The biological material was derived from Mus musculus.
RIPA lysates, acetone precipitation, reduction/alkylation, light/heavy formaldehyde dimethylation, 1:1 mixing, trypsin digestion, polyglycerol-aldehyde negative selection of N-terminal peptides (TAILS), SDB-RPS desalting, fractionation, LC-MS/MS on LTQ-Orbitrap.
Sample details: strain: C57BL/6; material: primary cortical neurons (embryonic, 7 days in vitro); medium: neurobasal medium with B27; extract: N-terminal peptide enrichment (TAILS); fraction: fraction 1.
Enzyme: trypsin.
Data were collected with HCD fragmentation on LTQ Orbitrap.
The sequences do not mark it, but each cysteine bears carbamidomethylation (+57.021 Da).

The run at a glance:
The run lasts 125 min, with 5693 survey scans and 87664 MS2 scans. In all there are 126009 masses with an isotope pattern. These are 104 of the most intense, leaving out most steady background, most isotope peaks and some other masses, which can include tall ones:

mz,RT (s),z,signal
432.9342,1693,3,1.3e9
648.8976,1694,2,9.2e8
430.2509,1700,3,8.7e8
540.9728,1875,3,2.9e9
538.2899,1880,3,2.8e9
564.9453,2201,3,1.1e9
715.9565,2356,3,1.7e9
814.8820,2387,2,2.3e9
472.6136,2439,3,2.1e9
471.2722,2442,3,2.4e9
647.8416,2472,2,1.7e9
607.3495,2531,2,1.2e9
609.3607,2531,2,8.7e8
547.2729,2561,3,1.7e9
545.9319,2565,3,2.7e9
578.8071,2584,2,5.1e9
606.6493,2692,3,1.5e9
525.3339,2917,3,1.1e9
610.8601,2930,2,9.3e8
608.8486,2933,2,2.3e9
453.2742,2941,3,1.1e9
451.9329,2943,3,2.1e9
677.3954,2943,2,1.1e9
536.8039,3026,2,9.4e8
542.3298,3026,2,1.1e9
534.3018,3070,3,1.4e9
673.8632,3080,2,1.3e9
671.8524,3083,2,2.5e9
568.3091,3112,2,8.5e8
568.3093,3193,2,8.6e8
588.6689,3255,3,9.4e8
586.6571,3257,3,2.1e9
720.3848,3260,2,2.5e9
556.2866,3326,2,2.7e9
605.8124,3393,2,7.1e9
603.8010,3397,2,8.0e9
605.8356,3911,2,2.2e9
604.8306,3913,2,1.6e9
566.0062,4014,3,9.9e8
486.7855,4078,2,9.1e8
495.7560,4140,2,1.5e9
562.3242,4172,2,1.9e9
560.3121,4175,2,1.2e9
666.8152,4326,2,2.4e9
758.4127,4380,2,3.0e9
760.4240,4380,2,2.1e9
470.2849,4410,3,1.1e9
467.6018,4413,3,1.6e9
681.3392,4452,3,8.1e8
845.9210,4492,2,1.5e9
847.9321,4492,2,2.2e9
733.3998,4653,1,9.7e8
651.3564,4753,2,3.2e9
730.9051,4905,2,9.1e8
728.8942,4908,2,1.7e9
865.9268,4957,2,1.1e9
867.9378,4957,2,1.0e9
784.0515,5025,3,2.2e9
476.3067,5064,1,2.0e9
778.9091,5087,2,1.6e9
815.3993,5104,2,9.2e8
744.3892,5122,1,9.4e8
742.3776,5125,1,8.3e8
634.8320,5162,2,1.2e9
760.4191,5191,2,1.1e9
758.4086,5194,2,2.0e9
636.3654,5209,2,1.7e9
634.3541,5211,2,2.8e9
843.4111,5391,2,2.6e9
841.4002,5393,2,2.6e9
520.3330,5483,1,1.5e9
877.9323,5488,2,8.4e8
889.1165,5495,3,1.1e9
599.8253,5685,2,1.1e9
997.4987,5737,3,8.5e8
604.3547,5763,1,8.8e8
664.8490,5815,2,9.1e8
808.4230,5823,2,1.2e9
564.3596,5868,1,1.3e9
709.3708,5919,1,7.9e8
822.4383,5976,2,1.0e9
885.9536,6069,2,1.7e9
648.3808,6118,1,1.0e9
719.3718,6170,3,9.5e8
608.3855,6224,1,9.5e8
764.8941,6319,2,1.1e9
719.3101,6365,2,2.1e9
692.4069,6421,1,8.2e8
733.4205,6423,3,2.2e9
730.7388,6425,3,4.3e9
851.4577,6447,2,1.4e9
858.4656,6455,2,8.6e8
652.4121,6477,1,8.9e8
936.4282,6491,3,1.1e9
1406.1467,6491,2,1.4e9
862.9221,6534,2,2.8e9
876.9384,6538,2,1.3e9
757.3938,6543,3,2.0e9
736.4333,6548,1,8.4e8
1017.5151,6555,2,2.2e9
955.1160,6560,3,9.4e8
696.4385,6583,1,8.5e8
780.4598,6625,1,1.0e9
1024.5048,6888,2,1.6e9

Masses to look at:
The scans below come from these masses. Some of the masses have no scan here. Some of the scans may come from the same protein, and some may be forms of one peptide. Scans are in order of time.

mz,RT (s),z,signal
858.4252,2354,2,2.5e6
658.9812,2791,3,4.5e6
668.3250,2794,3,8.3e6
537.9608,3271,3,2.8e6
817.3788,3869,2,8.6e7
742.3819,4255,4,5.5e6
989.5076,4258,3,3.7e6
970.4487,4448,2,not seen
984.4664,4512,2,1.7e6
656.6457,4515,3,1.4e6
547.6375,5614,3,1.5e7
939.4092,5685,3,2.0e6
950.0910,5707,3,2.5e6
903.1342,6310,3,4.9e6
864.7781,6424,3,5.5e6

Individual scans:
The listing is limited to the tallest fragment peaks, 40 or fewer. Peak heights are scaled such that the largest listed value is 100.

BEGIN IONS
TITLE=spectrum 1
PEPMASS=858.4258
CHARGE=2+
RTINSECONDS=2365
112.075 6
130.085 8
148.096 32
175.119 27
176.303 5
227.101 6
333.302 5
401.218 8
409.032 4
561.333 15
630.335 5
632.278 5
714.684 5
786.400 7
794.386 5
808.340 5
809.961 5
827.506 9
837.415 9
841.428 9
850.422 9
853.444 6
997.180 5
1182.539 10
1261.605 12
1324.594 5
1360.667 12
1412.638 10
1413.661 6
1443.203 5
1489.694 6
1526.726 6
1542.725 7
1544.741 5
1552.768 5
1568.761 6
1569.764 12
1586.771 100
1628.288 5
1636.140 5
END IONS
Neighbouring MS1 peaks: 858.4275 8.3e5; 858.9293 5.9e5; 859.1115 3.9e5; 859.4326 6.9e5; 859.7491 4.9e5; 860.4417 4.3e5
Fragment annotation:
m/z 130.085: b1
m/z 175.119: y1
m/z 227.101: int. PE
m/z 561.333: y4
m/z 853.444: y6
m/z 1261.605: y10
m/z 1360.667: y11
m/z 1489.694: y12
m/z 1568.761: y13-H2O
m/z 1569.764: y13-NH3
m/z 1586.771: y13
Top candidate: (me2)-TPEVSGYTYEK(me2)TER, probability 90%
Source protein: Microtubule-associated protein 1B (Map1b, P14873)

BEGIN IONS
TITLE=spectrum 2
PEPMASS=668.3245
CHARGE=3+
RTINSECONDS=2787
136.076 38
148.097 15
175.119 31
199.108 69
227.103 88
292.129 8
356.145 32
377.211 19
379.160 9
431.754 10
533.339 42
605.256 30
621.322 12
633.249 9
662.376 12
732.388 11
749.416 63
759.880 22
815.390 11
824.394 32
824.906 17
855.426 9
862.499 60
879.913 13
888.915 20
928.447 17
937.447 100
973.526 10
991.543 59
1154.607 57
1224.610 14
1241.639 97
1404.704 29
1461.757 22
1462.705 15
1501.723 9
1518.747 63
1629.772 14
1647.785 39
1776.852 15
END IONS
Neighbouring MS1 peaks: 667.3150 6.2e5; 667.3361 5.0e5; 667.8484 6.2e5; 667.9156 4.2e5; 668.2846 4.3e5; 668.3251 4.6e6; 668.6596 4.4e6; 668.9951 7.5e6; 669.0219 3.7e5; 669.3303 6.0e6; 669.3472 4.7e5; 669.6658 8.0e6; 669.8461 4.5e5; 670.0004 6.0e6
Fragment annotation:
m/z 136.076: imm. Y
m/z 175.119: y1
m/z 199.108: int. PE-CO
m/z 227.103: int. PE
m/z 356.145: int. PEE
m/z 377.211: y3
m/z 431.754: y7 2+
m/z 533.339: y4
m/z 621.322: y10 2+
m/z 633.249: int. PEEGGY
m/z 662.376: y5
m/z 732.388: y6-NH3
m/z 749.416: y6
m/z 759.880: y13 2+
m/z 815.390: y14-H2O 2+
m/z 824.394: y14 2+
m/z 862.499: y7
m/z 879.913: y15-H2O 2+
m/z 888.915: y15 2+
m/z 928.447: y16-H2O 2+
m/z 937.447: y16 2+
m/z 973.526: y8-H2O
m/z 991.543: y8
m/z 1154.607: y9
m/z 1224.610: y10-NH3
m/z 1241.639: y10
m/z 1404.704: y11
m/z 1501.723: y13-NH3
m/z 1518.747: y13
m/z 1629.772: y14-H2O
m/z 1647.785: y14
m/z 1776.852: y15
Top candidate: (me2)-TPEEGGYSYEISEK(me2)TTR, probability 90%
Source protein: Microtubule-associated protein 1B (Map1b, P14873)

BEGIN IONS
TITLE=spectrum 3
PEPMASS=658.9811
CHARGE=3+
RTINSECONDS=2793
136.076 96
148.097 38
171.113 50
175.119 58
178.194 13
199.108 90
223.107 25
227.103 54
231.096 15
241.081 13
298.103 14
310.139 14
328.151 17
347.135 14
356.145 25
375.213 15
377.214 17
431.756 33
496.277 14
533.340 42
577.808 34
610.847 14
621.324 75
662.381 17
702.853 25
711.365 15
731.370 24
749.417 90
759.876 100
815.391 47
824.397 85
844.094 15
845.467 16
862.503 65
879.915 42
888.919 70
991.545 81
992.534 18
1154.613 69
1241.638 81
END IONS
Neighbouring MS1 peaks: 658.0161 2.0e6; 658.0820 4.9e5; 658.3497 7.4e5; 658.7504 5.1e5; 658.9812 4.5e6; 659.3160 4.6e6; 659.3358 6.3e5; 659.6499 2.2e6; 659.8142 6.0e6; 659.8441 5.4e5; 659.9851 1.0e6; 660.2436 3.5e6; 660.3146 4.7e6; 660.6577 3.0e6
Relative to scan 2, the neutral mass is about 28.03 Da lighter. The peaks in common include that scan's y7 2+, y8, y9, y10, y10 2+, y13 2+, y14 2+ and y15 2+.
Fragment annotation:
m/z 136.076: imm. Y
m/z 171.113: a2
m/z 175.119: y1
m/z 199.108: b2
m/z 227.103: int. PE
m/z 310.139: b3-H2O
m/z 328.151: b3
m/z 356.145: int. PEE
m/z 375.213: y6 2+
m/z 377.214: y3
m/z 431.756: y7 2+
m/z 496.277: y8 2+
m/z 533.340: y4
m/z 577.808: y9 2+
m/z 621.324: y10 2+
m/z 662.381: y5
m/z 702.853: y11 2+
m/z 731.370: y12 2+
m/z 749.417: y6
m/z 759.876: y13 2+
m/z 815.391: y14-H2O 2+
m/z 824.397: y14 2+
m/z 845.467: y7-NH3
m/z 862.503: y7
m/z 879.915: y15-H2O 2+
m/z 888.919: y15 2+
m/z 991.545: y8
m/z 1154.613: y9
m/z 1241.638: y10
Top candidate: TPEEGGYSYEISEK(me2)TTR, probability 90%
Source protein: Microtubule-associated protein 1B (Map1b, P14873)

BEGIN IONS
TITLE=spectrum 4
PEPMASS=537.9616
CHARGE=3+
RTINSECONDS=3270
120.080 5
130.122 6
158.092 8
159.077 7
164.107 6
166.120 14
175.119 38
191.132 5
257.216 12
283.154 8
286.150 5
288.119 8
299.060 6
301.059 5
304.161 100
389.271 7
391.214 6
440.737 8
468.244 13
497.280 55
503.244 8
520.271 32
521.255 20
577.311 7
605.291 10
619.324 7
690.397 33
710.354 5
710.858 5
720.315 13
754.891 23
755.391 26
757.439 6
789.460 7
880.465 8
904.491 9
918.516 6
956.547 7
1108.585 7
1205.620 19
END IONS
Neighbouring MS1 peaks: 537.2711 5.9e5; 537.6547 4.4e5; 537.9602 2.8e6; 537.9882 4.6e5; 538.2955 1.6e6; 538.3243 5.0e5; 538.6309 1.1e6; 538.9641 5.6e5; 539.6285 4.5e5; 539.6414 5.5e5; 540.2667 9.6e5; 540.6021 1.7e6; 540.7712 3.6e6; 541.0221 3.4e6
Fragment annotation:
m/z 158.092: y1-NH3
m/z 159.077: int. SA
m/z 175.119: y1
m/z 191.132: b2
m/z 286.150: y2-H2O
m/z 288.119: int. SAE
m/z 304.161: y2
m/z 389.271: int. DIK(me2+4)
m/z 391.214: b4
m/z 440.737: y7 2+
m/z 497.280: y8 2+
m/z 605.291: y5
m/z 619.324: b6
m/z 720.315: y6
m/z 754.891: y13 2+
m/z 755.391: y13 2+ isotope
m/z 880.465: y7
m/z 1108.585: y9
Top candidate: (me2+4)-ASAELDIK(me2+4)DVSDER, probability 90%
Source protein: Microtubule-associated protein 1B (Map1b, P14873)

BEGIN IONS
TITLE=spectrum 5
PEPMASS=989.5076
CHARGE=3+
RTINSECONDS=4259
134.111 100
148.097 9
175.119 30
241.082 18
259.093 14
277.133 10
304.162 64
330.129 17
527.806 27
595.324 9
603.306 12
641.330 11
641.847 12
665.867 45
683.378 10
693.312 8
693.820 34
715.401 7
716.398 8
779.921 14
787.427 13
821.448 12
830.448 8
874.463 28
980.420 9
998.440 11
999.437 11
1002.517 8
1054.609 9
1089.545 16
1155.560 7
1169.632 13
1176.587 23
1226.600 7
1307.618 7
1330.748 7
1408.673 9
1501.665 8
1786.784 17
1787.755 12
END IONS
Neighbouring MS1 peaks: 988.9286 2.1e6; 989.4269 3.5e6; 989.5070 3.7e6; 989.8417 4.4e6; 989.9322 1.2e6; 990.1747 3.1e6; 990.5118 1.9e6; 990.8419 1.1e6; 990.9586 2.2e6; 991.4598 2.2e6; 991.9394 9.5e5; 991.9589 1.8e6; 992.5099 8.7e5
Fragment annotation:
m/z 134.111: a1
m/z 175.119: y1
m/z 277.133: b2
m/z 304.162: y2
m/z 603.306: y5
m/z 665.867: b11 2+
m/z 715.401: b12 2+
m/z 716.398: y6
m/z 779.921: b13 2+
m/z 787.427: y7
m/z 821.448: b14-H2O 2+
m/z 830.448: b14 2+
m/z 874.463: y8
m/z 1002.517: y9
m/z 1089.545: y10
m/z 1176.587: y11
m/z 1307.618: y12
m/z 1330.748: b11
m/z 1408.673: y13
Top candidate: (me2+4)-EDFGPEK(me2+4)K(me2+4)TSDVETMSSQSALALDER, probability 90%
Source protein: Microtubule-associated protein 1B (Map1b, P14873)

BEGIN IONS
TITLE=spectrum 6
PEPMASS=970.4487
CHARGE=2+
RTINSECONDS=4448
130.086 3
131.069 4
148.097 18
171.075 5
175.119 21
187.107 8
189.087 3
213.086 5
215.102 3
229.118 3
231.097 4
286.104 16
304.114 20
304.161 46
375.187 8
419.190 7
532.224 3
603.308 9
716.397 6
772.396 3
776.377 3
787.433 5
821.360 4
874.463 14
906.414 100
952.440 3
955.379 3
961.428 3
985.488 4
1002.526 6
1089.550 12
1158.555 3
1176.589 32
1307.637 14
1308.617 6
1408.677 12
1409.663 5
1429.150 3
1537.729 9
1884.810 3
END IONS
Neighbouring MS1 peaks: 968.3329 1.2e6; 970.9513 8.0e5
Compared with scan 5, this peptide measures about 1026.62 Da lighter. Recurring here: scan 5's y6, y7, y8, y9, y10, y11, y12 and y13.
Fragment annotation:
m/z 171.075: b2-H2O
m/z 175.119: y1
m/z 187.107: int. DV-CO
m/z 189.087: b2
m/z 213.086: int. ET-H2O
m/z 215.102: int. DV
m/z 229.118: int. VE
m/z 231.097: int. ET
m/z 286.104: b3-H2O
m/z 304.114: b3
m/z 304.161: y2
m/z 419.190: y3
m/z 532.224: b5
m/z 603.308: y5
m/z 716.397: y6
m/z 787.433: y7
m/z 874.463: y8
m/z 985.488: y9-NH3
m/z 1002.526: y9
m/z 1089.550: y10
m/z 1176.589: y11
m/z 1307.637: y12
m/z 1408.677: y13
m/z 1537.729: y14
Top candidate: TSDVETMSSQSALALDER, probability 99%
Source protein: Microtubule-associated protein 1B (Map1b, P14873)

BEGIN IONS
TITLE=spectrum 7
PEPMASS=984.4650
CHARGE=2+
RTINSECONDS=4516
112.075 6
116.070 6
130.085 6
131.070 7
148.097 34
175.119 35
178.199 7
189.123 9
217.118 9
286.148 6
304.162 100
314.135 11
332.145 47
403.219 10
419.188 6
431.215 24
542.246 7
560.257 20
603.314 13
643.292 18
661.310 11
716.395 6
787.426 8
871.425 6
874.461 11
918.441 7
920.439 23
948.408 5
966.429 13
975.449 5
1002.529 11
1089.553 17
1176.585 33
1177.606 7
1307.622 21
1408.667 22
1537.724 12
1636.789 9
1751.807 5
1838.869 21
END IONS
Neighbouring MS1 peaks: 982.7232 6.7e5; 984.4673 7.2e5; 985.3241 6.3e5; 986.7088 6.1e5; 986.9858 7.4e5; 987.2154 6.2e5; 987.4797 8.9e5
Relative to scan 6, the neutral mass is about 28.03 Da heavier. The peaks in common include that scan's y7, y8, y9, y10, y11, y12, y13 and y14. Shifted by that mass: scan 6's b2 to 217.118, b3 to 332.145, b5 to 560.257.
Fragment annotation:
m/z 130.085: b1
m/z 175.119: y1
m/z 189.123: a2
m/z 217.118: b2
m/z 286.148: y2-H2O
m/z 304.162: y2
m/z 314.135: b3-H2O
m/z 332.145: b3
m/z 403.219: a4
m/z 419.188: y3
m/z 431.215: b4
m/z 542.246: b5-H2O
m/z 560.257: b5
m/z 603.314: y5
m/z 643.292: b6-H2O
m/z 661.310: b6
m/z 716.395: y6
m/z 787.426: y7
m/z 874.461: y8
m/z 948.408: b9-H2O
m/z 975.449: p-H2O 2+
m/z 1002.529: y9
m/z 1089.553: y10
m/z 1176.585: y11
m/z 1307.622: y12
m/z 1408.667: y13
m/z 1537.724: y14
m/z 1636.789: y15
m/z 1751.807: y16
m/z 1838.869: y17
Top candidate: (me2)-TSDVETMSSQSALALDER, probability 90%
Source protein: Microtubule-associated protein 1B (Map1b, P14873)

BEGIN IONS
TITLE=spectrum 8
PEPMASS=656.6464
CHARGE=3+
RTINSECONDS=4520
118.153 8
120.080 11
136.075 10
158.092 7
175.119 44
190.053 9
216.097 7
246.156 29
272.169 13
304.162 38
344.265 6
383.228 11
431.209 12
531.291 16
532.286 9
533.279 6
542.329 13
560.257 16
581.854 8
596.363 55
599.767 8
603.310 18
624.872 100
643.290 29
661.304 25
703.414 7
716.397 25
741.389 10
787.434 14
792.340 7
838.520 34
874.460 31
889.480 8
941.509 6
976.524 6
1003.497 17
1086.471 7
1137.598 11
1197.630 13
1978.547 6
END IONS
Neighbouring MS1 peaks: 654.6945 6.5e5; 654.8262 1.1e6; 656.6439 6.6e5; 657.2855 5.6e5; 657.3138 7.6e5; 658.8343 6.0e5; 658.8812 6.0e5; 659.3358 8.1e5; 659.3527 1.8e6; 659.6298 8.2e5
The same neutral mass as scan 7, in a different charge state and at about the same time. Recurring here: scan 7's b5, b6, y1, y2, y5, y6, y7 and y8.
Fragment annotation:
m/z 158.092: y1-NH3
m/z 175.119: y1
m/z 304.162: y2
m/z 431.209: b4
m/z 560.257: b5
m/z 603.310: y5
m/z 643.290: b6-H2O
m/z 661.304: b6
m/z 716.397: y6
m/z 787.434: y7
m/z 792.340: b7
m/z 874.460: y8
Top candidate: (me2)-TSDVETMSSQSALALDER, probability 90%
Source protein: Microtubule-associated protein 1B (Map1b, P14873)

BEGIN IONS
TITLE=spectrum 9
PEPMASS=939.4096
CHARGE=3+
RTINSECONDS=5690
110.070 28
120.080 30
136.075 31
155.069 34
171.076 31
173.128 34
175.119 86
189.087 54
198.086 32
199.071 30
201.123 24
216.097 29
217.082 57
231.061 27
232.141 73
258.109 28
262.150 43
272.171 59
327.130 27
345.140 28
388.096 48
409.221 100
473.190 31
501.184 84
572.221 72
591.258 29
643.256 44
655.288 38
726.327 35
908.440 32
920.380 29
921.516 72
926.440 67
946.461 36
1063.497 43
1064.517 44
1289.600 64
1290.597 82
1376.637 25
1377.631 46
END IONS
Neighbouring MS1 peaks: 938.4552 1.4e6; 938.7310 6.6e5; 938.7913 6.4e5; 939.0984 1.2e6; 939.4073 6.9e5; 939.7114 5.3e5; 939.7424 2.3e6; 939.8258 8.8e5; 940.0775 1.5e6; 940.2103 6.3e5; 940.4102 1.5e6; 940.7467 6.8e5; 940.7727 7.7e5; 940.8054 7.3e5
Fragment annotation:
m/z 110.070: imm. H
m/z 120.080: imm. F
m/z 173.128: int. SI-CO
m/z 175.119: y1
m/z 189.087: a2
m/z 198.086: int. QS-H2O
m/z 199.071: b2-H2O
m/z 201.123: int. SI
m/z 216.097: int. QS
m/z 217.082: b2
m/z 258.109: int. EQ
m/z 262.150: y2
m/z 327.130: b3-H2O
m/z 345.140: b3
m/z 409.221: y3
m/z 655.288: y5
m/z 726.327: y6
m/z 908.440: y8-H2O
m/z 926.440: y8
m/z 1063.497: y9
m/z 1289.600: y11
m/z 1290.597: y11 isotope
m/z 1376.637: y12
Top candidate: SEQSSMSIEFGQESPEHSLAMDFSR, probability 90%
Source protein: Microtubule-associated protein 1B (Map1b, P14873)

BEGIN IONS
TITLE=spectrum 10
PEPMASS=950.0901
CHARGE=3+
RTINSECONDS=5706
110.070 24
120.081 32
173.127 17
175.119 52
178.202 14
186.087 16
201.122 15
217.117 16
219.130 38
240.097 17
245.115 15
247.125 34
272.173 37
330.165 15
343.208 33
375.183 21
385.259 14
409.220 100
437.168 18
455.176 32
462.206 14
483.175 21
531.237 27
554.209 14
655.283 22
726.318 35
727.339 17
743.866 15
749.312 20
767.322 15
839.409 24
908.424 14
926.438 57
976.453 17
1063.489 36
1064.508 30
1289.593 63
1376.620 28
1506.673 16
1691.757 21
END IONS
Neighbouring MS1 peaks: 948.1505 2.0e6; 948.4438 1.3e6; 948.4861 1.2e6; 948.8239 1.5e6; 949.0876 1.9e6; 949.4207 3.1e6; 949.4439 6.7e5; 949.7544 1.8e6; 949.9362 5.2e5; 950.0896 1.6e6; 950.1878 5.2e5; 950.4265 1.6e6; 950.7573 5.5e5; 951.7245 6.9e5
Fragment annotation:
m/z 110.070: imm. H
m/z 120.081: imm. F
m/z 173.127: int. SI-CO
m/z 175.119: y1
m/z 186.087: int. GQ
m/z 201.122: int. SI
m/z 330.165: int. SIE
m/z 409.220: y3
m/z 655.283: y5
m/z 726.318: y6
m/z 839.409: y7
m/z 908.424: y8-H2O
m/z 926.438: y8
m/z 1063.489: y9
m/z 1289.593: y11
m/z 1376.620: y12
Top candidate: (me2+4)-SEQSSMSIEFGQESPEHSLAMDFSR, probability 40%
Source protein: Microtubule-associated protein 1B (Map1b, P14873), if the peptide is right

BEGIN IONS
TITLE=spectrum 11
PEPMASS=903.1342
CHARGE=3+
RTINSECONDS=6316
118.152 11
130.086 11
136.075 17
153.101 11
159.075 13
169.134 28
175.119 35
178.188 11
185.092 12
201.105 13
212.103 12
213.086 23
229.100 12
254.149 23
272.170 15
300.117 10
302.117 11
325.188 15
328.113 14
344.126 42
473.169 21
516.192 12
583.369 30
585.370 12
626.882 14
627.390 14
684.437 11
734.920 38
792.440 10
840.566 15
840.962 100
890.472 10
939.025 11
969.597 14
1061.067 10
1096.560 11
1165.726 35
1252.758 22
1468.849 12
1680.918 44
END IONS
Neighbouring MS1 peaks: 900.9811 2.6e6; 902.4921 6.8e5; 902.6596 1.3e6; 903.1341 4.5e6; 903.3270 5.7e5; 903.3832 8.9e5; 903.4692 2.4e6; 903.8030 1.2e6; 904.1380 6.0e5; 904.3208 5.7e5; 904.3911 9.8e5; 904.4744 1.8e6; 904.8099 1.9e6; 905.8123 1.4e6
Fragment annotation:
m/z 159.075: b2
m/z 175.119: y1
m/z 185.092: int. SP
m/z 201.105: int. PM-CO
m/z 213.086: int. PD
m/z 229.100: int. PM
m/z 254.149: b3-H2O
m/z 300.117: int. PDS
m/z 344.126: int. PMD
m/z 473.169: int. PMDE
m/z 516.192: int. PDSES
m/z 583.369: y10 2+
m/z 585.370: y5
m/z 626.882: y11 2+
m/z 627.390: y11 2+ isotope
m/z 684.437: y6
m/z 734.920: y13 2+
m/z 792.440: y14 2+
m/z 840.566: y7
m/z 840.962: y15 2+
m/z 939.025: y17 2+
m/z 969.597: y8
m/z 1061.067: y19 2+
m/z 1165.726: y10
m/z 1252.758: y11
m/z 1468.849: y13
m/z 1680.918: y15
Top candidate: ASLSPMDEPVPDSESPVEK(me2)VLSPLR, probability 90%
Source protein: Microtubule-associated protein 1B (Map1b, P14873)

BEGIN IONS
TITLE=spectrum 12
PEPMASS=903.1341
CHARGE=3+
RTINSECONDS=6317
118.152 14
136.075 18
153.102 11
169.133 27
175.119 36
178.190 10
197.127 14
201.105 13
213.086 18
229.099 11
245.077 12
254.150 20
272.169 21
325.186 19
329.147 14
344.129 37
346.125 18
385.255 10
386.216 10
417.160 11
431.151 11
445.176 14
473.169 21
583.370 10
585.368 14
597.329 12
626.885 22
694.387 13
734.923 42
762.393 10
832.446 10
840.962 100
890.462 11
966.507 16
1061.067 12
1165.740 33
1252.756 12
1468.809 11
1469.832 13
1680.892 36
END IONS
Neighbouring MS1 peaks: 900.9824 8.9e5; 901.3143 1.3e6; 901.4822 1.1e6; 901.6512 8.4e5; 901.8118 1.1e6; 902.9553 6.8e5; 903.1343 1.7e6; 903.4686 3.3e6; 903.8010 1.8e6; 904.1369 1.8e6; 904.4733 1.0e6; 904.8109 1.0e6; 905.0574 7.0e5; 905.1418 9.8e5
Fragment annotation:
m/z 169.133: int. PV-CO
m/z 175.119: y1
m/z 197.127: int. PV
m/z 201.105: int. PM-CO
m/z 213.086: int. PD
m/z 229.099: int. PM
m/z 245.077: int. DE
m/z 254.150: b3-H2O
m/z 344.129: int. PMD
m/z 385.255: y3
m/z 473.169: int. PMDE
m/z 583.370: y10 2+
m/z 585.368: y5
m/z 626.885: y11 2+
m/z 734.923: y13 2+
m/z 832.446: y15-NH3 2+
m/z 840.962: y15 2+
m/z 1061.067: y19 2+
m/z 1165.740: y10
m/z 1252.756: y11
m/z 1468.809: y13
m/z 1680.892: y15
Top candidate: ASLSPMDEPVPDSESPVEK(me2)VLSPLR, probability 35%
Source protein: Microtubule-associated protein 1B (Map1b, P14873), if the peptide is right

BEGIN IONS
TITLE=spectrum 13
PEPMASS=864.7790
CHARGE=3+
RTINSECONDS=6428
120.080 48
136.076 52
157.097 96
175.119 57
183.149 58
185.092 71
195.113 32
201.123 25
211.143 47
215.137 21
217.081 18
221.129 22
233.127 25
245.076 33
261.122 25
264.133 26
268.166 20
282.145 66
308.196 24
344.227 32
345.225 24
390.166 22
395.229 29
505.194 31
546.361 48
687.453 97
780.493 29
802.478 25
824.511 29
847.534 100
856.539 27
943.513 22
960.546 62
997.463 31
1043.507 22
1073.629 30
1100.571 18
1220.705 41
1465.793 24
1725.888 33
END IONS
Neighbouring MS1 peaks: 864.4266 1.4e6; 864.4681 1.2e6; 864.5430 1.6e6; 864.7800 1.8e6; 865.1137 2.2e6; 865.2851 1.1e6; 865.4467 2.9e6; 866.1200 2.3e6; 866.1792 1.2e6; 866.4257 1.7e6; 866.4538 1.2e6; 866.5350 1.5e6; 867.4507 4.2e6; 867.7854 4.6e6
Fragment annotation:
m/z 120.080: imm. F
m/z 136.076: imm. Y
m/z 157.097: a2
m/z 175.119: y1
m/z 183.149: int. PL-CO
m/z 185.092: b2
m/z 195.113: int. PP
m/z 201.123: int. LS
m/z 211.143: int. PL
m/z 217.081: int. SE
m/z 233.127: int. PY-CO
m/z 245.076: int. ED
m/z 261.122: int. PY
m/z 264.133: b3-H2O
m/z 282.145: b3
m/z 308.196: int. PPL
m/z 344.227: y6 2+
m/z 345.225: y3
m/z 390.166: int. PYE
m/z 395.229: b4
m/z 505.194: int. PYED
m/z 687.453: y6
m/z 802.478: y7
m/z 943.513: y9-NH3
m/z 960.546: y9
m/z 1073.629: y10
m/z 1220.705: y11
Top candidate: SPPLLGSESPYEDFLSADSK(me2)VLGR, probability 40%
Source protein: Microtubule-associated protein 1B (Map1b, P14873), if the peptide is right

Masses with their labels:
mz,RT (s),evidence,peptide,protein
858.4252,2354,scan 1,(me2)-TPEVSGYTYEK(me2)TER,Map1b
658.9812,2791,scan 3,TPEEGGYSYEISEK(me2)TTR,Map1b
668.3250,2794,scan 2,(me2)-TPEEGGYSYEISEK(me2)TTR,Map1b
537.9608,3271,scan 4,(me2+4)-ASAELDIK(me2+4)DVSDER,Map1b
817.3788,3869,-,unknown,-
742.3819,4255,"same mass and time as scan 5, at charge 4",(me2+4)-EDFGPEK(me2+4)K(me2+4)TSDVETMSSQSALALDER,Map1b
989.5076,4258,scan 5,(me2+4)-EDFGPEK(me2+4)K(me2+4)TSDVETMSSQSALALDER,Map1b
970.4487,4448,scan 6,TSDVETMSSQSALALDER,Map1b
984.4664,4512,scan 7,(me2)-TSDVETMSSQSALALDER,Map1b
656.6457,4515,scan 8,(me2)-TSDVETMSSQSALALDER,Map1b
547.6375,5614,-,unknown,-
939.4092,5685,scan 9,SEQSSMSIEFGQESPEHSLAMDFSR,Map1b
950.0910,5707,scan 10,(me2+4)-SEQSSMSIEFGQESPEHSLAMDFSR (only a guess),"Map1b, if the peptide is right"
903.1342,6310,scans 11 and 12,ASLSPMDEPVPDSESPVEK(me2)VLSPLR,Map1b
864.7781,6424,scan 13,SPPLLGSESPYEDFLSADSK(me2)VLGR (only a guess),"Map1b, if the peptide is right"

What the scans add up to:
- Scans 1, 2, 3, 4, 5, 6, 7, 8, 9 and 11: 7 peptides of Microtubule-associated protein 1B (Map1b, P14873). These scans cover residues 1232-1245, 1370-1394, 1465-1490, 1636-1660 and 1945-1975 of its 2464 residues. Scans 10, 12 and 13 may belong here too.